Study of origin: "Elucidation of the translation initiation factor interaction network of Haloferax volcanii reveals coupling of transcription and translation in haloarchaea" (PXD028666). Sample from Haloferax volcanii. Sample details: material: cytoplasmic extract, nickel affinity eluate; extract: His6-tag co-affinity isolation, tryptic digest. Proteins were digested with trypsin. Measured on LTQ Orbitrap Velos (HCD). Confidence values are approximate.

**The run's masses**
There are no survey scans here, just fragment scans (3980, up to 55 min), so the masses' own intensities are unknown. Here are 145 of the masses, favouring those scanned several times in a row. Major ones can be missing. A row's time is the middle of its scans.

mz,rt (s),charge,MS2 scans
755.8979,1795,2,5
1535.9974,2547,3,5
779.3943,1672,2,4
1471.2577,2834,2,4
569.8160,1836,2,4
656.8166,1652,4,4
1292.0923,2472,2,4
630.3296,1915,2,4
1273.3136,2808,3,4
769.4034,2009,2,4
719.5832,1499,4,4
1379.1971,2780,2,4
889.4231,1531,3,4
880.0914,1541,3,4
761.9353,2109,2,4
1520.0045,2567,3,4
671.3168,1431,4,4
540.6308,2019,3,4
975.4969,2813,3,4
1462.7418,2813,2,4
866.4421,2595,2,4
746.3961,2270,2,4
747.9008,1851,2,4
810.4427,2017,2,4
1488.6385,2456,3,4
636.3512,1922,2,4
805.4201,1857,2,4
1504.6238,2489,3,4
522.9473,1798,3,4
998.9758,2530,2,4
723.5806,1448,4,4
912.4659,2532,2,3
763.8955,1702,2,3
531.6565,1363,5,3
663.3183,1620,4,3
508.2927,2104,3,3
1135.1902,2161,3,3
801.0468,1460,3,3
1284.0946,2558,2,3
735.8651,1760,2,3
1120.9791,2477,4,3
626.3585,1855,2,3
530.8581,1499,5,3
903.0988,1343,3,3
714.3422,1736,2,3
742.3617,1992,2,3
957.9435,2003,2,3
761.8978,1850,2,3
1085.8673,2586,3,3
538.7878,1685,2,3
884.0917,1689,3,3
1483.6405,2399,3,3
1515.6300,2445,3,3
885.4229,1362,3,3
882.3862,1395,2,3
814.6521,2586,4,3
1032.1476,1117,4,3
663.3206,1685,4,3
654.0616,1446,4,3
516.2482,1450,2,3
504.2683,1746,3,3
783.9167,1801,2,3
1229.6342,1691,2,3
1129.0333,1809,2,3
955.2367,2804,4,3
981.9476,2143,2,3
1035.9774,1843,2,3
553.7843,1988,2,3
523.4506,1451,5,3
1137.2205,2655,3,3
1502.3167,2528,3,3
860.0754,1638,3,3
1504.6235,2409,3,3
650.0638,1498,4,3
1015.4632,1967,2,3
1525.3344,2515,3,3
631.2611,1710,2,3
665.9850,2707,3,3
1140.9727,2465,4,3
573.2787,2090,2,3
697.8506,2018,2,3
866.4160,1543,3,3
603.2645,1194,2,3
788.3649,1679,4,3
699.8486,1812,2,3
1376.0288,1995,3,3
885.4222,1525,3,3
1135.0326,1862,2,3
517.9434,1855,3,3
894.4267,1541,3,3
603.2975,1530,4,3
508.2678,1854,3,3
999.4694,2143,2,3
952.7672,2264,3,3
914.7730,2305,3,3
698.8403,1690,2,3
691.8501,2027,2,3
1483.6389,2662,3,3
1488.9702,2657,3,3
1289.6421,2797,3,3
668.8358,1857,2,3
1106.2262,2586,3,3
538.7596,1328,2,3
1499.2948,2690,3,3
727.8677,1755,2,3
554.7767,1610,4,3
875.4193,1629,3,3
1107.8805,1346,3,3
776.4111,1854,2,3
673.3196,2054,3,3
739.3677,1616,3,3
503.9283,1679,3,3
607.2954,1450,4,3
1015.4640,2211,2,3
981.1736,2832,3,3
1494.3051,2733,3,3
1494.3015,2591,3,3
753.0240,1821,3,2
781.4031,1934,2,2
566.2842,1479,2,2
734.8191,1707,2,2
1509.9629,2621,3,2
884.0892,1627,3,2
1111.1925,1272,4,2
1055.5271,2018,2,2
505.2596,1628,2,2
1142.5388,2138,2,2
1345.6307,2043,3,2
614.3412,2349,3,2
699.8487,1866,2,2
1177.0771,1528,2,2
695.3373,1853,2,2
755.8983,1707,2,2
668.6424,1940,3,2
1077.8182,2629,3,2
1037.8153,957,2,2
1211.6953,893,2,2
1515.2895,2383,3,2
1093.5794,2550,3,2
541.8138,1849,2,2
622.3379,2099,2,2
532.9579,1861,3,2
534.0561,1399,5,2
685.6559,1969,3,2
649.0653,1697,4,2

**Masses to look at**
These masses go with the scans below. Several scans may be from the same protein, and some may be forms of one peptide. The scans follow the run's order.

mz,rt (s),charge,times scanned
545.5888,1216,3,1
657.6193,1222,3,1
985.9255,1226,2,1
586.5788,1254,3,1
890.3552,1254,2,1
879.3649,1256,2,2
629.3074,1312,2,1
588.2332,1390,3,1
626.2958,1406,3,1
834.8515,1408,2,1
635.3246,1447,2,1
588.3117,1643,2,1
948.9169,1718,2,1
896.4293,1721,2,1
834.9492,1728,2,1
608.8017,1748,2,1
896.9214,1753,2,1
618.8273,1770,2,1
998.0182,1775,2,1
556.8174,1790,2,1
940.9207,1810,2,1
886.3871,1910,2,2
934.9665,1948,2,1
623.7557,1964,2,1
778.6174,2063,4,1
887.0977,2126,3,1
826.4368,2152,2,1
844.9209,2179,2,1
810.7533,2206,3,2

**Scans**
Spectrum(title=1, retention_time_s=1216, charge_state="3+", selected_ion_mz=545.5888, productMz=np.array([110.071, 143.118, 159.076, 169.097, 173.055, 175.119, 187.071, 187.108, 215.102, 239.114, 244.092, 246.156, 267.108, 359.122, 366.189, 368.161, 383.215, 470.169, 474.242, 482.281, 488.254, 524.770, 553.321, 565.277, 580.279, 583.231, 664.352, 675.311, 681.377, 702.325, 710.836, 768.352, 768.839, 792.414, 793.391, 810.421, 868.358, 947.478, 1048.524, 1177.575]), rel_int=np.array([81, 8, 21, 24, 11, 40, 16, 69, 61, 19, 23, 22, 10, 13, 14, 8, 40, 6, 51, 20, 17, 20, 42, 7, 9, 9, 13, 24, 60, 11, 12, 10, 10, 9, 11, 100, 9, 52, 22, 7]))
Fragment ions:
* 175.119 = y1
* 246.156 = y2
* 383.215 = y3
* 482.281 = y4
* 553.321 = y5
* 681.377 = y6
* 810.421 = y7
* 947.478 = y8
* 474.242 = y8(2+)
* 1048.524 = y9
* 524.770 = y9(2+)
* 1177.575 = y10
* 675.311 = y12(2+)
* 710.836 = y13(2+)
* 768.352 = y14(2+)
* 215.102 = b2
* 366.189 = y3-NH3
* 664.352 = y6-NH3
* 792.414 = y7-H2O
* 793.391 = y7-NH3
* 580.279 = y10-H2O(2+)
* 702.325 = y13-NH3(2+)
* 187.108 = a2
* 159.076 = int(DA-CO)
* 173.055 = int(GD)
* 187.071 = int(DA)
* 239.114 = int(TH)
* 244.092 = int(DAG)
* 267.108 = int(HE)
* 359.122 = int(DAGD)
* 110.071 = Imm-H
Likeliest peptide: VDAGDETHEQAVHAR (99%)

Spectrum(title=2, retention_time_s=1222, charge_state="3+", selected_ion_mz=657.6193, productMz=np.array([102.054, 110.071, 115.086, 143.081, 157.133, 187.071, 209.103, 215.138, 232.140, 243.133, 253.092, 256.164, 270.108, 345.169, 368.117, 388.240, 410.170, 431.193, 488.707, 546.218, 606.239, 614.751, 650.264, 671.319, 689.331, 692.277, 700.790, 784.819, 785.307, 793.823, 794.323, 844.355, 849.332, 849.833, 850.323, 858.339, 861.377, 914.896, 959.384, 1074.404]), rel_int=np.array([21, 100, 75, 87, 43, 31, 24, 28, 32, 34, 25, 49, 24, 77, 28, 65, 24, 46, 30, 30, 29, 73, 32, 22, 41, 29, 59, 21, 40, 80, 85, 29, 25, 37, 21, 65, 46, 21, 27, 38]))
Fragment ions:
* 232.140 = y2
* 388.240 = y3
* 689.331 = y6
* 345.169 = y6(2+)
* 861.377 = y8
* 431.193 = y8(2+)
* 488.707 = y9(2+)
* 546.218 = y10(2+)
* 614.751 = y11(2+)
* 650.264 = y12(2+)
* 700.790 = y13(2+)
* 793.823 = y15(2+)
* 858.339 = y16(2+)
* 143.081 = b2
* 256.164 = b3
* 243.133 = y4-H2O(2+)
* 671.319 = y6-H2O
* 844.355 = y8-NH3
* 959.384 = y9-NH3
* 1074.404 = y10-NH3
* 606.239 = y11-NH3(2+)
* 692.277 = y13-NH3(2+)
* 784.819 = y15-H2O(2+)
* 785.307 = y15-NH3(2+)
* 849.332 = y16-H2O(2+)
* 849.833 = y16-NH3(2+)
* 115.086 = a2
* 187.071 = int(EG)
* 209.103 = int(AH)
* 253.092 = int(HD)
* 368.117 = int(HDD)
* 102.054 = Imm-E
* 110.071 = Imm-H
* 794.323 = y15(2+) iso1
Likeliest peptide: AALEGETAHDDGDEGDRGR (99%)

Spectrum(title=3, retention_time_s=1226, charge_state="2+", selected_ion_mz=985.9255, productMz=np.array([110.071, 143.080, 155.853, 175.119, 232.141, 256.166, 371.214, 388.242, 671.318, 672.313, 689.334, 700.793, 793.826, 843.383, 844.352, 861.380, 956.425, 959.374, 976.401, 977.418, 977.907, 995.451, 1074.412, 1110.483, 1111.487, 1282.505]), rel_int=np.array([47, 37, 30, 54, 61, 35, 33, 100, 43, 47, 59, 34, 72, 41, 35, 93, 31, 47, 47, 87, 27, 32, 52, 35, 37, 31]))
Same neutral mass as scan 2, in a different charge state and at about the same time. The peaks in common include that scan's b2, b3, y2, y3, y6, y8, y13(2+) and y15(2+).
Fragment ions:
* 175.119 = y1
* 232.141 = y2
* 388.242 = y3
* 689.334 = y6
* 861.380 = y8
* 976.401 = y9
* 700.793 = y13(2+)
* 793.826 = y15(2+)
* 143.080 = b2
* 256.166 = b3
* 672.313 = b7
* 995.451 = b10
* 1110.483 = b11
* 1282.505 = b13
* 371.214 = y3-NH3
* 671.318 = y6-H2O
* 843.383 = y8-H2O
* 844.352 = y8-NH3
* 959.374 = y9-NH3
* 1074.412 = y10-NH3
* 977.418 = precursor-NH3(2+)
* 110.071 = Imm-H
* 1111.487 = b11 iso1
Likeliest peptide: AALEGETAHDDGDEGDRGR (99%)

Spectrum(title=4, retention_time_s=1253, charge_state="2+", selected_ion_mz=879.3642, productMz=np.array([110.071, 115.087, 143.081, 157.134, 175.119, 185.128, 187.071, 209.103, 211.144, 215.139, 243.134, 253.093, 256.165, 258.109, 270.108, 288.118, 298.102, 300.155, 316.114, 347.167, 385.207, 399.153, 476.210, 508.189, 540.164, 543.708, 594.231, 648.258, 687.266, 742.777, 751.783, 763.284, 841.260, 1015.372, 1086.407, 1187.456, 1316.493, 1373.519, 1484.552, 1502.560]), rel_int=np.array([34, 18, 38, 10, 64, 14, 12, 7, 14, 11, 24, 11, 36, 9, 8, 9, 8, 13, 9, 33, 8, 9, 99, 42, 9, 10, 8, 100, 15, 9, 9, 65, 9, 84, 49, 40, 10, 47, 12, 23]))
Against scan 2, this peptide measures about 213.12 Da lighter. The peaks in common include scan 2's b2 and b3. Shifted by that mass, divided by the ion's charge: scan 2's y3 to 175.119 (y1 here), y6 to 476.210 (y4 here), y8 to 648.258 (y6 here), y11(2+) to 508.189 (y9(2+) here), y12(2+) to 543.708 (y10(2+) here).
Fragment ions:
* 175.119 = y1
* 347.167 = y3
* 476.210 = y4
* 648.258 = y6
* 763.284 = y7
* 1015.372 = y9
* 508.189 = y9(2+)
* 1086.407 = y10
* 543.708 = y10(2+)
* 1187.456 = y11
* 594.231 = y11(2+)
* 1316.493 = y12
* 1373.519 = y13
* 687.266 = y13(2+)
* 1502.560 = y14
* 751.783 = y14(2+)
* 143.081 = b2
* 256.165 = b3
* 385.207 = b4
* 1484.552 = y14-H2O
* 742.777 = y14-H2O(2+)
* 115.087 = a2
* 157.134 = int(AL-CO)
* 185.128 = int(AL)
* 187.071 = int(EG)
* 209.103 = int(AH)
* 215.139 = int(LE-CO)
* 243.134 = int(LE)
* 253.093 = int(HD)
* 270.108 = int(GET-H2O)
* 288.118 = int(GET)
* 298.102 = int(EGE-H2O)
* 300.155 = int(LEG)
* 316.114 = int(EGE)
* 110.071 = Imm-H
Likeliest peptide: AALEGETAHDDGDEGDR (99%)

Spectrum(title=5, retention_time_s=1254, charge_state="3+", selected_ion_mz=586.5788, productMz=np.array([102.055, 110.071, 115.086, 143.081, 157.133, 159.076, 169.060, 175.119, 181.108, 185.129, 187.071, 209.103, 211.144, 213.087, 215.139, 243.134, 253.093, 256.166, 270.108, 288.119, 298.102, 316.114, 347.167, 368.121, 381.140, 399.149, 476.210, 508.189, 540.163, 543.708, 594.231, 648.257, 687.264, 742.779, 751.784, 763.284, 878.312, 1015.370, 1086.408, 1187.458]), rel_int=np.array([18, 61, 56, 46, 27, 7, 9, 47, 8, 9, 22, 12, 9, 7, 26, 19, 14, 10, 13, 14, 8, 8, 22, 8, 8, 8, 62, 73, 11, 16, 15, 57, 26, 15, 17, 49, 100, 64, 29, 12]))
Same neutral mass as scan 4, at another charge and at about the same time. Shared peaks include that scan's y9, y9(2+), y10, y10(2+), y11, y11(2+), y13(2+) and y14(2+).
Fragment ions:
* 175.119 = y1
* 347.167 = y3
* 476.210 = y4
* 648.257 = y6
* 763.284 = y7
* 878.312 = y8
* 1015.370 = y9
* 508.189 = y9(2+)
* 1086.408 = y10
* 543.708 = y10(2+)
* 1187.458 = y11
* 594.231 = y11(2+)
* 687.264 = y13(2+)
* 751.784 = y14(2+)
* 143.081 = b2
* 256.166 = b3
* 742.779 = y14-H2O(2+)
* 115.086 = a2
* 157.133 = int(AL-CO)
* 159.076 = int(EG-CO)
* 169.060 = int(EG-H2O)
* 181.108 = int(AH-CO)
* 185.129 = int(AL)
* 187.071 = int(EG)
* 209.103 = int(AH)
* 215.139 = int(LE-CO)
* 243.134 = int(LE)
* 253.093 = int(HD)
* 270.108 = int(GET-H2O)
* 288.119 = int(GET)
* 298.102 = int(EGE-H2O)
* 316.114 = int(EGE)
* 368.121 = int(HDD)
* 102.055 = Imm-E
* 110.071 = Imm-H
Likeliest peptide: AALEGETAHDDGDEGDR (99%)

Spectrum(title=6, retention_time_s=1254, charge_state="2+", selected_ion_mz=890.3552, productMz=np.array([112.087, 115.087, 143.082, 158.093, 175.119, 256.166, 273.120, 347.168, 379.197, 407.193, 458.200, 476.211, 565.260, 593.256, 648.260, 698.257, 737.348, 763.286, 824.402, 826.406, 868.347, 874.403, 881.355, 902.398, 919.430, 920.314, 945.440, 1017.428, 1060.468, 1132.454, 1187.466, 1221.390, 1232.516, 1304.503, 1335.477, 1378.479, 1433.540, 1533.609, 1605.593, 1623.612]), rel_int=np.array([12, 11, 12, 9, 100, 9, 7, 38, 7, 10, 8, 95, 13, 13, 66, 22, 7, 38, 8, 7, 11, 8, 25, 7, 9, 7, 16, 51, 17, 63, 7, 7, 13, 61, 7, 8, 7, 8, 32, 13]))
Compared with scan 5, the neutral mass is about 21.98 Da heavier. Shared peaks include scan 5's b2, b3, y1, y3, y4, y6, y7 and y11.
Fragment ions:
* 175.119 = y1
* 347.168 = y3
* 476.211 = y4
* 648.260 = y6
* 763.286 = y7
* 1187.466 = y11
* 143.082 = b2
* 256.166 = b3
* 407.193 = b4
* 593.256 = b6
* 902.398 = b9
* 1017.428 = b10
* 1132.454 = b11
* 1304.503 = b13
* 1433.540 = b14
* 1605.593 = b16
* 158.093 = y1-NH3
* 273.120 = y2-NH3
* 458.200 = y4-H2O
* 115.087 = a2
* 379.197 = a4
* 565.260 = a6
* 874.403 = a9
* 881.355 = precursor-H2O(2+)
* 112.087 = Imm-R-NH3
Likeliest peptide: AALEGETAHDDGDEGDR + a sodium ion in place of a proton (+21.982 Da) (site open) (90%)

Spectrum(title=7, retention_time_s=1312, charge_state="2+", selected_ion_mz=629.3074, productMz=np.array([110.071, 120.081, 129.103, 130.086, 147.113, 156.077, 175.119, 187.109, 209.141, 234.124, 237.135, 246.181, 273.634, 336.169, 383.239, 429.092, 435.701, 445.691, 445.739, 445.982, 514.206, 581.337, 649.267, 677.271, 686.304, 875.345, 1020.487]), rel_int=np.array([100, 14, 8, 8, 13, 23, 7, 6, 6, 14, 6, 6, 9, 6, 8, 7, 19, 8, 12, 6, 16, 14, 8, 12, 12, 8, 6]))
Fragment ions:
* 147.113 = y1
* 246.181 = y2
* 383.239 = y3
* 581.337 = y5
* 514.206 = b4
* 677.271 = b5
* 129.103 = y1-H2O
* 130.086 = y1-NH3
* 234.124 = a2
* 209.141 = int(HV-CO)
* 237.135 = int(HV)
* 336.169 = int(PTH)
* 110.071 = Imm-H
* 120.081 = Imm-F
Likeliest peptide: NFDHYPTHVK (90%)

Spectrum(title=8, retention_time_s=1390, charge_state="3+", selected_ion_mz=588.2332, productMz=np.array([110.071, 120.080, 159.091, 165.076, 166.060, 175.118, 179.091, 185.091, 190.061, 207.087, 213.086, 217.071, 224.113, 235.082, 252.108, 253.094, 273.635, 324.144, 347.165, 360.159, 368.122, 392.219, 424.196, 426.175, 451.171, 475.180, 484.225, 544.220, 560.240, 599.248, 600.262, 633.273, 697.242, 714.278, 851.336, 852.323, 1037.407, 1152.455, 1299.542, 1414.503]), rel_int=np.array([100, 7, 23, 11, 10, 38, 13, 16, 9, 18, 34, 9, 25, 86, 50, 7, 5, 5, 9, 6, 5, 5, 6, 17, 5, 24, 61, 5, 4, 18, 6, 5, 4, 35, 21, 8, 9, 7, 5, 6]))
Fragment ions:
* 175.118 = y1
* 347.165 = y3
* 484.225 = y4
* 599.248 = y5
* 714.278 = y6
* 851.336 = y7
* 426.175 = y7(2+)
* 1037.407 = y8
* 1152.455 = y9
* 252.108 = b2
* 697.242 = y6-NH3
* 235.082 = b2-NH3
* 224.113 = a2
* 185.091 = int(PD-CO)
* 213.086 = int(PD)
* 253.094 = int(HD)
* 324.144 = int(WH)
* 475.180 = int(PDFD)
* 110.071 = Imm-H
* 120.080 = Imm-F
* 159.091 = Imm-W
Likeliest peptide: NHPDFDWHDDHGDR (90%)

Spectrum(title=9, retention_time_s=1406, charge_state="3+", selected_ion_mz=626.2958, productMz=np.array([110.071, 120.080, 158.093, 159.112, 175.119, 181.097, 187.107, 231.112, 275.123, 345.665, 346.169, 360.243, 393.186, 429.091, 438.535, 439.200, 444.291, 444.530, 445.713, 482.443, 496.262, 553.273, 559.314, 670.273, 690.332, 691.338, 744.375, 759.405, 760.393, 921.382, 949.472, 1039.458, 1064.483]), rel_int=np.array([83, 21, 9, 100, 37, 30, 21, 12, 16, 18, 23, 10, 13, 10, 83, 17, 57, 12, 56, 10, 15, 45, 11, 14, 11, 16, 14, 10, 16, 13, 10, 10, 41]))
Fragment ions: no ion series assigned
Likeliest peptide: none found

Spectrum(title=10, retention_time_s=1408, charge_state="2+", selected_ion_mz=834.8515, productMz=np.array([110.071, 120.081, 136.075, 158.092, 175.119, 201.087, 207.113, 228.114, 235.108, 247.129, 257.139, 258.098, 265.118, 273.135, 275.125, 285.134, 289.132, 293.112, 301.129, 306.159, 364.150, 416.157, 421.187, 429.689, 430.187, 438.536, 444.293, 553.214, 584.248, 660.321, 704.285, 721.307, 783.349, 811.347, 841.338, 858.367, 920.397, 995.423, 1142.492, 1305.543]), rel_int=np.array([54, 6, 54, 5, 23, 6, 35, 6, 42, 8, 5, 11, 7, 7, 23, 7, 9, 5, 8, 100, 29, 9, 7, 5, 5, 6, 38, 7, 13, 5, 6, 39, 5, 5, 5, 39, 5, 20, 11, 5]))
Fragment ions:
* 175.119 = y1
* 306.159 = y2
* 421.187 = y3
* 584.248 = y4
* 721.307 = y5
* 858.367 = y6
* 429.689 = y6(2+)
* 995.423 = y7
* 1142.492 = y8
* 235.108 = b2
* 364.150 = b3
* 811.347 = b6
* 158.092 = y1-NH3
* 289.132 = y2-NH3
* 704.285 = y5-NH3
* 841.338 = y6-NH3
* 207.113 = a2
* 783.349 = a6
* 201.087 = int(AE)
* 247.129 = int(HH-CO)
* 257.139 = int(FH-CO)
* 265.118 = int(EY-CO)
* 273.135 = int(HY-CO)
* 275.125 = int(HH)
* 285.134 = int(FH)
* 293.112 = int(EY)
* 301.129 = int(HY)
* 416.157 = int(HYD)
* 553.214 = int(HHYD)
* 110.071 = Imm-H
* 120.081 = Imm-F
* 136.075 = Imm-Y
* 430.187 = y6(2+) iso1
Likeliest peptide: YAEYFHHHYDMR (99%)

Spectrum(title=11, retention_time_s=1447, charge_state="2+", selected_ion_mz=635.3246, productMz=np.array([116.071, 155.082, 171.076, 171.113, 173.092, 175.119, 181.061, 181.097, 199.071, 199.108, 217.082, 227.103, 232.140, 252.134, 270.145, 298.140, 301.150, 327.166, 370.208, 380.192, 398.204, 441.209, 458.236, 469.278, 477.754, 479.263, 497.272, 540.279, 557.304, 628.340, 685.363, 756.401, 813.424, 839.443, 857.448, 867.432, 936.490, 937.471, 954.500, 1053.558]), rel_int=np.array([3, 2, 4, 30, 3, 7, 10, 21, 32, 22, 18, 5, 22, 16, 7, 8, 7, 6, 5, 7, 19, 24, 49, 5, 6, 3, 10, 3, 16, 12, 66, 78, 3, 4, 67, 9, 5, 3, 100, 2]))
Fragment ions:
* 175.119 = y1
* 232.140 = y2
* 458.236 = y4
* 557.304 = y5
* 628.340 = y6
* 685.363 = y7
* 756.401 = y8
* 857.448 = y9
* 954.500 = y10
* 477.754 = y10(2+)
* 217.082 = b2
* 441.209 = y4-NH3
* 540.279 = y5-NH3
* 839.443 = y9-H2O
* 936.490 = y10-H2O
* 937.471 = y10-NH3
* 199.071 = b2-H2O
* 298.140 = b3-H2O
* 155.082 = int(TA-H2O)
* 171.113 = int(AV)
* 173.092 = int(TA)
* 181.097 = int(PT-H2O)
* 199.108 = int(PT)
* 227.103 = int(PE)
* 252.134 = int(PTA-H2O)
* 270.145 = int(PTA)
* 301.150 = int(TAGA)
* 327.166 = int(PTAG)
* 398.204 = int(PTAGA)
* 497.272 = int(PTAGAV)
Likeliest peptide: ESVPTAGAVPEGR (99%)

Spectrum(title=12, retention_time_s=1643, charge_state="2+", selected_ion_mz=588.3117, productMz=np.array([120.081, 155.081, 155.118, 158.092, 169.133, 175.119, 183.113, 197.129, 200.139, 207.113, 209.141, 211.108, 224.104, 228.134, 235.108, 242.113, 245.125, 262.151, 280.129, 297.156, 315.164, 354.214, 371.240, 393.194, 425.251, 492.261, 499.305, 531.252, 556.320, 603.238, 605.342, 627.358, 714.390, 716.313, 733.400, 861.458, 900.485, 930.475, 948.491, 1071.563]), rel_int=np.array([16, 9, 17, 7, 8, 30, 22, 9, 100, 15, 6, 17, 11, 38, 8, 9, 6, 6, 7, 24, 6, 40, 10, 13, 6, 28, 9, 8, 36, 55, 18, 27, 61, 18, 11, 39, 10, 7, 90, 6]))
Fragment ions:
* 175.119 = y1
* 371.240 = y3
* 556.320 = y6
* 627.358 = y7
* 714.390 = y8
* 861.458 = y9
* 948.491 = y10
* 228.134 = b2
* 315.164 = b3
* 158.092 = y1-NH3
* 354.214 = y3-NH3
* 425.251 = y4-NH3
* 930.475 = y10-H2O
* 211.108 = b2-NH3
* 297.156 = b3-H2O
* 531.252 = b5-H2O
* 200.139 = a2
* 169.133 = int(PV-CO)
* 197.129 = int(PV)
* 207.113 = int(SF-CO)
* 235.108 = int(SF)
* 120.081 = Imm-F
Likeliest peptide: NLSFSAGGAPVR (99%)

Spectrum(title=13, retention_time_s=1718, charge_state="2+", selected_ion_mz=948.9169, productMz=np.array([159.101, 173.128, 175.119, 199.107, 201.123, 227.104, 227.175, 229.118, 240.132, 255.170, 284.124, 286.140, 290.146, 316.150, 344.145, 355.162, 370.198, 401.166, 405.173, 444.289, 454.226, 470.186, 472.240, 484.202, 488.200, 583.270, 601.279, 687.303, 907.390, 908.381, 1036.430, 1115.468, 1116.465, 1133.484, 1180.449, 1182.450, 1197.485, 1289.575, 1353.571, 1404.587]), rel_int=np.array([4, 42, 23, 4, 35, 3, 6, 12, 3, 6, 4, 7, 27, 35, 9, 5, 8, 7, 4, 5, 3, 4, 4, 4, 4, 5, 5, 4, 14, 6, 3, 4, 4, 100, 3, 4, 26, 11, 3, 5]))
Fragment ions:
* 175.119 = y1
* 290.146 = y2
* 405.173 = y3
* 1197.485 = y10
* 1353.571 = y12
* 201.123 = b2
* 316.150 = b3
* 601.279 = b6
* 687.303 = y6-CH4SO
* 907.390 = y8-CH4SO
* 1036.430 = y9-CH4SO
* 1133.484 = y10-CH4SO
* 1180.449 = y10-NH3
* 1289.575 = y12-CH4SO
* 583.270 = b6-H2O
* 173.128 = a2
* 199.107 = int(PE-CO)
* 227.104 = int(PE)
* 229.118 = int(DL)
* 284.124 = int(PEG)
* 286.140 = int(LDG)
* 344.145 = int(DLD)
* 401.166 = int(DLDG)
Likeliest peptide: TVDLDGVPEGYQAM[+15.9949]DDR (99%)

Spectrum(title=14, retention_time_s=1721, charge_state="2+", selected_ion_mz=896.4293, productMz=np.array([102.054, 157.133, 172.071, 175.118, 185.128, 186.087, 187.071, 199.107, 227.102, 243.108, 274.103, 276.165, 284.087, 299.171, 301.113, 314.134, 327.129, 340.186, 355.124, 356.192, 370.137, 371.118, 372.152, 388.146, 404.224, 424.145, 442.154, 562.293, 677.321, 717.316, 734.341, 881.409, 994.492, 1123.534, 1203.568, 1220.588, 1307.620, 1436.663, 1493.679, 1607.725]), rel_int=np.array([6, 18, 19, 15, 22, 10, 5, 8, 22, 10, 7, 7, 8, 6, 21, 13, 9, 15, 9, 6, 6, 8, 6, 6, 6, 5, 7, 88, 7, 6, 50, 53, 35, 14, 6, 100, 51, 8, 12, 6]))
Fragment ions:
* 175.118 = y1
* 276.165 = y2
* 404.224 = y3
* 562.293 = y5
* 677.321 = y6
* 734.341 = y7
* 881.409 = y8
* 994.492 = y9
* 1123.534 = y10
* 1220.588 = y11
* 1307.620 = y12
* 1436.663 = y13
* 1493.679 = y14
* 1607.725 = y15
* 185.128 = b2
* 299.171 = b3
* 356.192 = b4
* 717.316 = y7-NH3
* 1203.568 = y11-NH3
* 157.133 = a2
* 172.071 = int(NG)
* 186.087 = int(AN)
* 187.071 = int(GE)
* 199.107 = int(PE-CO)
* 227.102 = int(PE)
* 243.108 = int(ANG)
* 274.103 = int(GES)
* 301.113 = int(NGE)
* 314.134 = int(ESP)
* 340.186 = int(PEL)
* 372.152 = int(ANGE)
* 388.146 = int(NGES)
* 102.054 = Imm-E
Likeliest peptide: IANGESPELFGDGTQTR (99%)

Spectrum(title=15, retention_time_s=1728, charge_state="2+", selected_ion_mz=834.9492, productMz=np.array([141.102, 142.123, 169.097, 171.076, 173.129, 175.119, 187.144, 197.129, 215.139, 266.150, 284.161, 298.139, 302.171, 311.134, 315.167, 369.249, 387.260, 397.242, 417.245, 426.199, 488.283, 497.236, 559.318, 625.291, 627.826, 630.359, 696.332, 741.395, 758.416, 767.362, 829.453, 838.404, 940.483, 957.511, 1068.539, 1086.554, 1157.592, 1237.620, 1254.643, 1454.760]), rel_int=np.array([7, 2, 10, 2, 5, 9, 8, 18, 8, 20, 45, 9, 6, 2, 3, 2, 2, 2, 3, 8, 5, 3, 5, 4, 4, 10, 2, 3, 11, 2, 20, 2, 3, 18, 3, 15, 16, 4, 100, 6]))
Fragment ions:
* 175.119 = y1
* 417.245 = y3
* 488.283 = y4
* 559.318 = y5
* 630.359 = y6
* 758.416 = y7
* 829.453 = y8
* 957.511 = y9
* 1086.554 = y10
* 1157.592 = y11
* 1254.643 = y12
* 627.826 = y12(2+)
* 1454.760 = y14
* 215.139 = b2
* 302.171 = b3
* 741.395 = y7-NH3
* 940.483 = y9-NH3
* 1068.539 = y10-H2O
* 1237.620 = y12-NH3
* 197.129 = b2-H2O
* 284.161 = b3-H2O
* 397.242 = b4-H2O
* 187.144 = a2
* 141.102 = int(PA-CO)
* 169.097 = int(PA)
* 298.139 = int(PAE)
* 426.199 = int(PAEQ)
* 497.236 = int(PAEQA)
* 625.291 = int(PAEQAQ)
Likeliest peptide: ITSLPAEQAQAAALER (99%)

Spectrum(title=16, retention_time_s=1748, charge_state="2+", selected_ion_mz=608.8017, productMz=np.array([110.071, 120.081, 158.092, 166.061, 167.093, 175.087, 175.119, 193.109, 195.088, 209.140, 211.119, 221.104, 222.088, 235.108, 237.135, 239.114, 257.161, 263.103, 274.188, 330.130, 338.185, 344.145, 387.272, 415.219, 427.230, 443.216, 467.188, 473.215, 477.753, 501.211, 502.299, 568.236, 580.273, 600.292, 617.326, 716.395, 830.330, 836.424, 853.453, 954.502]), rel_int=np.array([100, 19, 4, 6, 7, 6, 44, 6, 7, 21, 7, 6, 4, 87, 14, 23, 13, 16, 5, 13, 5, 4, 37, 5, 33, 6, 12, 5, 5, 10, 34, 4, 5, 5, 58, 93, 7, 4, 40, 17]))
Fragment ions:
* 175.119 = y1
* 274.188 = y2
* 387.272 = y3
* 502.299 = y4
* 617.326 = y5
* 716.395 = y6
* 853.453 = y7
* 427.230 = y7(2+)
* 954.502 = y8
* 477.753 = y8(2+)
* 263.103 = b2
* 501.211 = b4
* 830.330 = b7
* 158.092 = y1-NH3
* 257.161 = y2-NH3
* 836.424 = y7-NH3
* 235.108 = a2
* 473.215 = a4
* 600.292 = precursor-NH3(2+)
* 209.140 = int(HV-CO)
* 211.119 = int(TH-CO)
* 221.104 = int(TH-H2O)
* 237.135 = int(HV)
* 239.114 = int(TH)
* 330.130 = int(VDD)
* 338.185 = int(THV)
* 344.145 = int(DDI)
* 443.216 = int(VDDI)
* 467.188 = int(HVDD)
* 110.071 = Imm-H
* 120.081 = Imm-F
Likeliest peptide: DFTHVDDIVR (99%)

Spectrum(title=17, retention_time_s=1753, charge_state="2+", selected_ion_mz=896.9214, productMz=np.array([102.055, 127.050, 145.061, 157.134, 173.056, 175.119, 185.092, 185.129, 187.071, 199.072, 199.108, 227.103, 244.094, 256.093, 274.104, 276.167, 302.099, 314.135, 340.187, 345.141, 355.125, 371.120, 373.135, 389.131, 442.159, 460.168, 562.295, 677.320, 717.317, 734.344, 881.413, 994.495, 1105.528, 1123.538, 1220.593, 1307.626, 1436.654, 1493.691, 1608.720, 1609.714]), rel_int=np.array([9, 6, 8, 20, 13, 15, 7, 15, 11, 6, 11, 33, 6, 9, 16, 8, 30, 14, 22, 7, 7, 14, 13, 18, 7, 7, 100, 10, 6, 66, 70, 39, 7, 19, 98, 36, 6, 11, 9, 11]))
Relative to scan 14, the neutral mass is about 0.98 Da heavier. The peaks in common include scan 14's y6, y7, y8, y9, y10, y11, y12 and y14. Moved by the same mass: that scan's y15 to 1608.720.
Fragment ions:
* 175.119 = y1
* 276.167 = y2
* 562.295 = y5
* 677.320 = y6
* 734.344 = y7
* 881.413 = y8
* 994.495 = y9
* 1123.538 = y10
* 1220.593 = y11
* 1307.626 = y12
* 1493.691 = y14
* 1608.720 = y15
* 185.129 = b2
* 717.317 = y7-NH3
* 1105.528 = y10-H2O
* 157.134 = a2
* 145.061 = int(N[+0.9840]G-CO)
* 173.056 = int(N[+0.9840]G)
* 185.092 = int(SP)
* 187.071 = int(AN[+0.9840])
* 199.108 = int(PE-CO)
* 227.103 = int(PE)
* 244.094 = int(AN[+0.9840]G)
* 256.093 = int(GES-H2O)
* 274.104 = int(GES)
* 302.099 = int(N[+0.9840]GE)
* 314.135 = int(ESP)
* 340.187 = int(PEL)
* 373.135 = int(AN[+0.9840]GE)
* 389.131 = int(N[+0.9840]GES)
* 102.055 = Imm-E
* 1609.714 = y15 iso1
Likeliest peptide: IAN[+0.9840]GESPELFGDGTQTR (99%)

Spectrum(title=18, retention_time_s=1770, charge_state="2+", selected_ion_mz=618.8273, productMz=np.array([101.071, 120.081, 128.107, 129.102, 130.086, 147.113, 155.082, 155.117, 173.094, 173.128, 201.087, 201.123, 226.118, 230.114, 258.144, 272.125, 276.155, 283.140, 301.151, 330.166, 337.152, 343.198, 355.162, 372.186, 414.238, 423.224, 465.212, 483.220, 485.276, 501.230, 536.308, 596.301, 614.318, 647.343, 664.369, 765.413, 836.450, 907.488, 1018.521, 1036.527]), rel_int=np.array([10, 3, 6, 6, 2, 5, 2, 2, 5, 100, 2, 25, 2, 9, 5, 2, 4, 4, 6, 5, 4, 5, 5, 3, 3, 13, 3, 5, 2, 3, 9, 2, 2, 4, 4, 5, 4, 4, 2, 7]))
Fragment ions:
* 147.113 = y1
* 276.155 = y2
* 423.224 = y3
* 536.308 = y4
* 664.369 = y5
* 765.413 = y6
* 836.450 = y7
* 907.488 = y8
* 1036.527 = y9
* 201.123 = b2
* 330.166 = b3
* 129.102 = y1-H2O
* 130.086 = y1-NH3
* 258.144 = y2-H2O
* 647.343 = y5-NH3
* 1018.521 = y9-H2O
* 173.128 = a2
* 155.082 = int(AT-H2O)
* 173.094 = int(AT)
* 201.087 = int(EA)
* 230.114 = int(TQ)
* 272.125 = int(EAA)
* 283.140 = int(ATQ-H2O)
* 301.151 = int(ATQ)
* 343.198 = int(TQL)
* 372.186 = int(AATQ)
* 414.238 = int(ATQL)
* 101.071 = Imm-Q
* 120.081 = Imm-F
Likeliest peptide: TVEAATQLFEK (99%)

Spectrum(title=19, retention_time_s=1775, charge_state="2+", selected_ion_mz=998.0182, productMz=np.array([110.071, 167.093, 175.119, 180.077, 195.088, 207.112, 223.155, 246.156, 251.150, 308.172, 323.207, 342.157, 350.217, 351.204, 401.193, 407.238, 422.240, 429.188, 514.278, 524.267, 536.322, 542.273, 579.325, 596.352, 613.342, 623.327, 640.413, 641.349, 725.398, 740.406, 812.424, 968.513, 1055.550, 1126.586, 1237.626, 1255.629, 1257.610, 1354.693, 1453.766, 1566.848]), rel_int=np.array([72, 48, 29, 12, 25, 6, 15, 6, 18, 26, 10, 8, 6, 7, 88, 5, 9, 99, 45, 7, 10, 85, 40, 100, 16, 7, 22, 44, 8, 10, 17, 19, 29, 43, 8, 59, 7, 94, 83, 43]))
Fragment ions:
* 175.119 = y1
* 246.156 = y2
* 596.352 = y6
* 725.398 = y7
* 812.424 = y8
* 968.513 = y10
* 1055.550 = y11
* 1126.586 = y12
* 1255.629 = y13
* 1354.693 = y14
* 1453.766 = y15
* 1566.848 = y16
* 429.188 = b4
* 542.273 = b5
* 740.406 = b7
* 579.325 = y6-NH3
* 1237.626 = y13-H2O
* 524.267 = b5-H2O
* 623.327 = b6-H2O
* 207.112 = a2
* 401.193 = a4
* 514.278 = a5
* 167.093 = int(GH-CO)
* 195.088 = int(GH)
* 223.155 = int(HL-CO)
* 251.150 = int(HL)
* 308.172 = int(GHL)
* 342.157 = int(FGH)
* 350.217 = int(HLV)
* 351.204 = int(PGPV)
* 407.238 = int(GHLV)
* 422.240 = int(PGPVA)
* 110.071 = Imm-H
Likeliest peptide: SFGHLVVEASGVSEPGPVAR (99%)

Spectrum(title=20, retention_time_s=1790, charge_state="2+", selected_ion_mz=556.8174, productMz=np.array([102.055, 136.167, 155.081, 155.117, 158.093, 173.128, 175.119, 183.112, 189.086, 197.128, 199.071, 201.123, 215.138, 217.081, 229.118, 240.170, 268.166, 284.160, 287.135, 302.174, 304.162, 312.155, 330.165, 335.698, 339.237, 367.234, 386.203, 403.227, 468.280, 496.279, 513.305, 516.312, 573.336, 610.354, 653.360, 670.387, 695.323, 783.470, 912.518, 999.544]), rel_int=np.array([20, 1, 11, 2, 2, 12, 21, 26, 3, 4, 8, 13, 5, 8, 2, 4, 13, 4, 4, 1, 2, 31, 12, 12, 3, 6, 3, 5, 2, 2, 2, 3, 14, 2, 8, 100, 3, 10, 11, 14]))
Fragment ions:
* 175.119 = y1
* 304.162 = y2
* 403.227 = y3
* 516.312 = y4
* 573.336 = y5
* 670.387 = y6
* 335.698 = y6(2+)
* 783.470 = y7
* 912.518 = y8
* 999.544 = y9
* 201.123 = b2
* 330.165 = b3
* 158.093 = y1-NH3
* 287.135 = y2-NH3
* 386.203 = y3-NH3
* 653.360 = y6-NH3
* 183.112 = b2-H2O
* 312.155 = b3-H2O
* 173.128 = a2
* 302.174 = a3
* 155.081 = int(PG)
* 189.086 = int(SE-CO)
* 199.071 = int(SE-H2O)
* 217.081 = int(SE)
* 229.118 = int(VE)
* 268.166 = int(LPG)
* 367.234 = int(PGIV)
* 496.279 = int(PGIVE)
* 102.055 = Imm-E
Likeliest peptide: LSELPGIVER (99%)

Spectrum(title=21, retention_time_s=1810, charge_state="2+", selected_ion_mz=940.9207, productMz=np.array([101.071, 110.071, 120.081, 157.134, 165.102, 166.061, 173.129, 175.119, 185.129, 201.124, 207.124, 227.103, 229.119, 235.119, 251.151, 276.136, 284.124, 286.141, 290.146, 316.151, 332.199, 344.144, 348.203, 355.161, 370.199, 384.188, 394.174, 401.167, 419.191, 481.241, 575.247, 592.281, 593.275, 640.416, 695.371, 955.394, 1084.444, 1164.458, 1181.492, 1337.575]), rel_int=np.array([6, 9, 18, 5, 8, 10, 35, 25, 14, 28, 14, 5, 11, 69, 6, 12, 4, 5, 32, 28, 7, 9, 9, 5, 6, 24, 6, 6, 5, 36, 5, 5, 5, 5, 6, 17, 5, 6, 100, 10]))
Against scan 13, this peptide measures about 15.99 Da lighter. Recurring here: that scan's b2, b3, y1 and y2. Shifted by that mass: that scan's y10 to 1181.492, y12 to 1337.575.
Fragment ions:
* 175.119 = y1
* 290.146 = y2
* 955.394 = y8
* 1084.444 = y9
* 1181.492 = y10
* 1337.575 = y12
* 201.124 = b2
* 316.151 = b3
* 1164.458 = y10-NH3
* 173.129 = a2
* 227.103 = int(PE)
* 229.119 = int(DL)
* 284.124 = int(PEG)
* 286.141 = int(LDG)
* 344.144 = int(DLD)
* 401.167 = int(DLDG)
* 575.247 = int(PEGYQ)
* 101.071 = Imm-Q
Likeliest peptide: TVDLDGVPEGYQAMDDR (99%)

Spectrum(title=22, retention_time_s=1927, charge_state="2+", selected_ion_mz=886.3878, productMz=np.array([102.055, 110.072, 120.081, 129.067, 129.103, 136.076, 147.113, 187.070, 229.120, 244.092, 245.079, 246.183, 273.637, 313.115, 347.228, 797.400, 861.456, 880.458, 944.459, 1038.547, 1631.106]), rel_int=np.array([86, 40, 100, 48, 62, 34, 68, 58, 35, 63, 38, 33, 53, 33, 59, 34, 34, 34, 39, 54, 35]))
Fragment ions:
* 147.113 = y1
* 246.183 = y2
* 347.228 = y3
* 129.067 = b2
* 129.103 = y1-H2O
* 944.459 = y8-CH4SO
* 244.092 = int(GEG)
* 102.055 = Imm-E
* 120.081 = Imm-F
* 136.076 = Imm-Y
Likeliest peptide: AGEGSGFGTM[+15.9949]GM[+15.9949]FYTVK (90%)

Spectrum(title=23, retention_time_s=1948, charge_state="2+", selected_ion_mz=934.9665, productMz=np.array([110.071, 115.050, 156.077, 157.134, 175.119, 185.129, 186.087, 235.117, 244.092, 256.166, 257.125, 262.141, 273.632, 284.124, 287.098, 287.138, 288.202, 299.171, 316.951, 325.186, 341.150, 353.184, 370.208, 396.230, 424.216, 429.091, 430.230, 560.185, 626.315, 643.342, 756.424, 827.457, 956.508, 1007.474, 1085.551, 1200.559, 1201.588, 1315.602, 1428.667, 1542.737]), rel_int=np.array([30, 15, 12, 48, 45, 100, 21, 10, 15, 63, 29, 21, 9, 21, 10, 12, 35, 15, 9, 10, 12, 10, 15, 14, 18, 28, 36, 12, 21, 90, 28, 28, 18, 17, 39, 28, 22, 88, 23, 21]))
Fragment ions:
* 175.119 = y1
* 288.202 = y2
* 643.342 = y5
* 756.424 = y6
* 827.457 = y7
* 956.508 = y8
* 1085.551 = y9
* 1200.559 = y10
* 1315.602 = y11
* 1428.667 = y12
* 1542.737 = y13
* 185.129 = b2
* 256.166 = b3
* 626.315 = y5-NH3
* 424.216 = b5-NH3
* 157.134 = a2
* 186.087 = int(AN)
* 257.125 = int(AAN)
* 299.171 = int(ANI)
* 370.208 = int(LAAN)
Likeliest peptide: ALAANIDDEEALPEELR (99%)

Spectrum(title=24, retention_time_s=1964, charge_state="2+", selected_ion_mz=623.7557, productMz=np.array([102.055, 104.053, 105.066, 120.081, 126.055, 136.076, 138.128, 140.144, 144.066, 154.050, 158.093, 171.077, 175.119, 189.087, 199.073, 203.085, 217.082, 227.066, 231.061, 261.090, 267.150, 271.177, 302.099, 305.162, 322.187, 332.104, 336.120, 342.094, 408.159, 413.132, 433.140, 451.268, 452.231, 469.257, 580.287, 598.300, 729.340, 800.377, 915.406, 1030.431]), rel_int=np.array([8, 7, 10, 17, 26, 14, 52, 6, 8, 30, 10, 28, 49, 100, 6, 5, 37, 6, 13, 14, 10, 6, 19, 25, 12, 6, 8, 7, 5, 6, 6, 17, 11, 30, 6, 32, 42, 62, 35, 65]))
Fragment ions:
* 175.119 = y1
* 322.187 = y2
* 469.257 = y3
* 598.300 = y4
* 729.340 = y5
* 800.377 = y6
* 915.406 = y7
* 1030.431 = y8
* 217.082 = b2
* 158.093 = y1-NH3
* 305.162 = y2-NH3
* 452.231 = y3-NH3
* 580.287 = y4-H2O
* 199.073 = b2-H2O
* 189.087 = a2
* 203.085 = int(AM)
* 231.061 = int(DD)
* 261.090 = int(ME)
* 302.099 = int(DDA)
* 408.159 = int(MEF)
* 433.140 = int(DDAM)
* 102.055 = Imm-E
* 104.053 = Imm-M
* 120.081 = Imm-F
Likeliest peptide: SQ[+0.9840]DDAMEFFR (98%)

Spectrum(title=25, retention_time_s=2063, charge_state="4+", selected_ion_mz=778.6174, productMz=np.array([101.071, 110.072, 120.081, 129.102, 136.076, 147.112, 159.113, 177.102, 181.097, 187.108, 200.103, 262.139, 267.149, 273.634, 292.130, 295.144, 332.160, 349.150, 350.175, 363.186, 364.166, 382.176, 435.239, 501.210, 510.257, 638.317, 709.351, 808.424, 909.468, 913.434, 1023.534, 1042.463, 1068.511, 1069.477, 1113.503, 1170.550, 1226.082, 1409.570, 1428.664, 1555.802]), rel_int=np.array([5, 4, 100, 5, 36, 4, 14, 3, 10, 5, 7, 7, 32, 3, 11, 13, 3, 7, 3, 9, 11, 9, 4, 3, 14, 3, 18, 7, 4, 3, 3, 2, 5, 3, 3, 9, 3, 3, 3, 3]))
Fragment ions:
* 147.112 = y1
* 262.139 = y2
* 363.186 = y3
* 510.257 = y4
* 638.317 = y5
* 709.351 = y6
* 808.424 = y7
* 909.468 = y8
* 1555.802 = y14
* 1068.511 = y20(2+)
* 1170.550 = y22(2+)
* 295.144 = b2
* 382.176 = b3
* 129.102 = y1-H2O
* 1226.082 = y23-NH3(2+)
* 364.166 = b3-H2O
* 267.149 = a2
* 159.113 = int(SV-CO)
* 187.108 = int(SV)
* 200.103 = int(AQ)
* 292.130 = int(YQ)
* 349.150 = int(YQG)
* 101.071 = Imm-Q
* 110.072 = Imm-H
* 120.081 = Imm-F
* 136.076 = Imm-Y
Likeliest peptide: FFSVYQGFGGAEEHKGEFANTVAQFTDK (90%)

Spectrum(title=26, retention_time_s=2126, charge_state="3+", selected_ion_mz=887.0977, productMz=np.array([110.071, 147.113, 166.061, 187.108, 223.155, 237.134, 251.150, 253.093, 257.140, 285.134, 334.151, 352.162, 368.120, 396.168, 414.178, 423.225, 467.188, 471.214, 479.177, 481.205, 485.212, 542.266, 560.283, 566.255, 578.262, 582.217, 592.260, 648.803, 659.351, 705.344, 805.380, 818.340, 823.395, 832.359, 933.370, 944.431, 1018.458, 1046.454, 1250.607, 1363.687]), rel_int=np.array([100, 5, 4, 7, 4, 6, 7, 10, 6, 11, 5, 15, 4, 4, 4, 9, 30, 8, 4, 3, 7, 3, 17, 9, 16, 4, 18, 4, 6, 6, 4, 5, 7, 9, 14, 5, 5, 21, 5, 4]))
Fragment ions:
* 147.113 = y1
* 423.225 = y3
* 560.283 = y4
* 659.351 = y5
* 1250.607 = y10
* 1363.687 = y11
* 352.162 = b3
* 467.188 = b4
* 566.255 = b5
* 818.340 = b7
* 933.370 = b8
* 1046.454 = b9
* 592.260 = b10(2+)
* 648.803 = b11(2+)
* 705.344 = b12(2+)
* 805.380 = b14(2+)
* 944.431 = b16(2+)
* 542.266 = y4-H2O
* 334.151 = b3-H2O
* 187.108 = a2
* 1018.458 = a9
* 223.155 = int(LH-CO)
* 237.134 = int(VH)
* 251.150 = int(LH)
* 253.093 = int(HD)
* 257.140 = int(HF-CO)
* 285.134 = int(HF)
* 368.120 = int(HDD)
* 396.168 = int(HFE-H2O)
* 414.178 = int(HFE)
* 479.177 = int(AEYD)
* 481.205 = int(HDDL)
* 110.071 = Imm-H
Likeliest peptide: DVHDVHDDLHLLAEYDIVHFEK (99%)

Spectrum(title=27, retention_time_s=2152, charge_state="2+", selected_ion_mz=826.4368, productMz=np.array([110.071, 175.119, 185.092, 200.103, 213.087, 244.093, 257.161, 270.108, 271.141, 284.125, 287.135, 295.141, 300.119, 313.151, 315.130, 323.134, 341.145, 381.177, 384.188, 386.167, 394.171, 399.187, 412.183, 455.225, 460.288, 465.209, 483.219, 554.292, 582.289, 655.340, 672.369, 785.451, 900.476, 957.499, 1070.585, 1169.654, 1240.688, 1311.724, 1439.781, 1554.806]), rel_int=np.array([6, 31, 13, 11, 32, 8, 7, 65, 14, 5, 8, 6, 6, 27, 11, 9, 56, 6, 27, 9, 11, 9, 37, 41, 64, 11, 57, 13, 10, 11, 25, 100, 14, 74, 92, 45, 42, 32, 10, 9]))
Fragment ions:
* 175.119 = y1
* 460.288 = y4
* 672.369 = y6
* 785.451 = y7
* 900.476 = y8
* 957.499 = y9
* 1070.585 = y10
* 1169.654 = y11
* 1240.688 = y12
* 1311.724 = y13
* 1439.781 = y15
* 1554.806 = y16
* 213.087 = b2
* 270.108 = b3
* 341.145 = b4
* 412.183 = b5
* 483.219 = b6
* 582.289 = b7
* 257.161 = y2-NH3
* 655.340 = y6-NH3
* 323.134 = b4-H2O
* 394.171 = b5-H2O
* 465.209 = b6-H2O
* 185.092 = a2
* 313.151 = a4
* 384.188 = a5
* 455.225 = a6
* 554.292 = a7
* 200.103 = int(GAA)
* 244.093 = int(DGA)
* 271.141 = int(GAAA)
* 300.119 = int(PDS)
* 315.130 = int(DGAA)
* 399.187 = int(PDSV)
Likeliest peptide: PDGAAAVLGDLPDSVVR (99%)

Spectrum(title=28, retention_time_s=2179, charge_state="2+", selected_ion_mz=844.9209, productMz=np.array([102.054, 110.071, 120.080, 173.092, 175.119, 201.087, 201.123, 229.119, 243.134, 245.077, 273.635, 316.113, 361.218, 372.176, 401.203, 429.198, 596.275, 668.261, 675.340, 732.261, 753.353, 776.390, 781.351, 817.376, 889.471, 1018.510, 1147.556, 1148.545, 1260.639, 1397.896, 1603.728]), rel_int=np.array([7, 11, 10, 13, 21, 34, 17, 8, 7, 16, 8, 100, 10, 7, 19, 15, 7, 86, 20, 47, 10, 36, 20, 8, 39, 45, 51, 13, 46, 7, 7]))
Fragment ions:
* 175.119 = y1
* 361.218 = y3
* 675.340 = y6
* 776.390 = y7
* 889.471 = y8
* 1018.510 = y9
* 1147.556 = y10
* 1260.639 = y11
* 201.087 = b2
* 316.113 = b3
* 429.198 = b4
* 173.092 = a2
* 401.203 = a4
* 201.123 = int(DI-CO)
* 229.119 = int(DI)
* 243.134 = int(LE)
* 245.077 = int(ED)
* 372.176 = int(LEE)
* 102.054 = Imm-E
Likeliest peptide: AEDILEEITGQESVR (99%)

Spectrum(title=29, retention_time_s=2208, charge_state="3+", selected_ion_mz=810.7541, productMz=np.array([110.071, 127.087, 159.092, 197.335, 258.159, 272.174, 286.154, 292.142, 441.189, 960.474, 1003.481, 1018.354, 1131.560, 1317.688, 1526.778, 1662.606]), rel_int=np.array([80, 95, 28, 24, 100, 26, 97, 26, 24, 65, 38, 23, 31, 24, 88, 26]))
Fragment ions:
* 272.174 = y2
* 960.474 = y8
* 1526.778 = y14
* 286.154 = b2
* 258.159 = a2
* 292.142 = int(PGH)
* 110.071 = Imm-H
* 159.092 = Imm-W
Likeliest peptide: VWVVEPGHPIADGLPESFEVPR (60%)

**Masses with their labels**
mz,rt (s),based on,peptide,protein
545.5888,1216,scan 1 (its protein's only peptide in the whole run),VDAGDETHEQAVHAR,DUF371 domain-containing protein (A0A6C0UPR4) (rests on one peptide)
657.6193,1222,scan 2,AALEGETAHDDGDEGDRGR,GTP-binding protein (A0A8T5CPA8)
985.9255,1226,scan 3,AALEGETAHDDGDEGDRGR,GTP-binding protein (A0A8T5CPA8)
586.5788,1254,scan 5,AALEGETAHDDGDEGDR,GTP-binding protein (A0A8T5CPA8)
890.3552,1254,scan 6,"AALEGETAHDDGDEGDR plus a sodium ion in place of a proton (+21.982 Da), site not determined",GTP-binding protein (A0A8T5CPA8)
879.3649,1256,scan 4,AALEGETAHDDGDEGDR,GTP-binding protein (A0A8T5CPA8)
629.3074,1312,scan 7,NFDHYPTHVK,Heme-binding protein (A0A8T5CGM3)
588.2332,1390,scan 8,NHPDFDWHDDHGDR,GTP-binding protein (A0A8T5CPA8)
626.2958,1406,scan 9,unlabelled,-
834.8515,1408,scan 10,YAEYFHHHYDMR,a variant or close relative of NAD-dependent epimerase/dehydratase family protein (A0A8T5C4A5)
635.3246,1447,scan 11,ESVPTAGAVPEGR,GTP-binding protein (A0A8T5CPA8)
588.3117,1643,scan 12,NLSFSAGGAPVR,Zinc-dependent alcohol dehydrogenase family protein (A0A8T5CX06)
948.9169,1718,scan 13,TVDLDGVPEGYQAM[+15.9949]DDR,Zinc-dependent alcohol dehydrogenase family protein (A0A8T5CX06)
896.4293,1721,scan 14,IANGESPELFGDGTQTR,NAD-dependent epimerase/dehydratase family protein (A0A8T5C4A5)
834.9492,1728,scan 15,ITSLPAEQAQAAALER,Transcriptional regulator (A0A558FYM5)
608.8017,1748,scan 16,DFTHVDDIVR,NAD-dependent epimerase/dehydratase family protein (A0A8T5C4A5)
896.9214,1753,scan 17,IAN[+0.9840]GESPELFGDGTQTR,NAD-dependent epimerase/dehydratase family protein (A0A8T5C4A5)
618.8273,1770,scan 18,TVEAATQLFEK,Molybdenum cofactor biosynthesis protein (A0A8T5CVB5)
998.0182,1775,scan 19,SFGHLVVEASGVSEPGPVAR,GTP-binding protein (A0A8T5CPA8)
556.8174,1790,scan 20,LSELPGIVER,Heme-binding protein (A0A8T5CGM3)
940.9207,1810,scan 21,TVDLDGVPEGYQAMDDR,Zinc-dependent alcohol dehydrogenase family protein (A0A8T5CX06)
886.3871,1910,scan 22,AGEGSGFGTM[+15.9949]GM[+15.9949]FYTVK,Heme-binding protein (A0A8T5CGM3)
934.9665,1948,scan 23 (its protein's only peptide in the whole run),ALAANIDDEEALPEELR,rpl10 (rests on one peptide)
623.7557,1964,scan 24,SQ[+0.9840]DDAMEFFR,Heme-binding protein (A0A8T5CGM3)
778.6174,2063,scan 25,FFSVYQGFGGAEEHKGEFANTVAQFTDK,NAD-dependent epimerase/dehydratase family protein (A0A8T5C4A5)
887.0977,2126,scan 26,DVHDVHDDLHLLAEYDIVHFEK,Transcriptional regulator (A0A558FYM5)
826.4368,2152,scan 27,PDGAAAVLGDLPDSVVR,GTP-binding protein (A0A8T5CPA8)
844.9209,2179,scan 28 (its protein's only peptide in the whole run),AEDILEEITGQESVR,rpl5 (rests on one peptide)
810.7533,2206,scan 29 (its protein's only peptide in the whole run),VWVVEPGHPIADGLPESFEVPR (uncertain),"Trehalose utilization protein ThuA (A0A8T5CXH7), if the peptide is right (rests on one peptide)"

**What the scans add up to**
- Scans 2, 3, 4, 5, 6, 8, 11, 19 and 27: 6 peptides of GTP-binding protein (JK351_06720, A0A8T5CPA8). These scans cover residues 93-112, 232-250, 298-314, 361-374 and 428-440 of its 441 residues.
- Scans 7, 20, 22 and 24: 4 peptides of Heme-binding protein (JK351_12795, A0A8T5CGM3). These scans cover residues 354-363, 394-420 and 467-476 of its 501 residues.
- Scans 10, 14, 16, 17 and 25: 4 peptides of NAD-dependent epimerase/dehydratase family protein (JK351_11940, A0A8T5C4A5) or of its close relatives.
- Scans 12, 13 and 21: 2 peptides of Zinc-dependent alcohol dehydrogenase family protein (JK351_03085, A0A8T5CX06). These scans cover residues 287-298 and 322-338 of its 349 residues.
- Scans 15 and 26: 2 peptides of Transcriptional regulator (FQA18_17945, A0A558FYM5). These scans cover residues 30-45 and 100-121 of its 155 residues.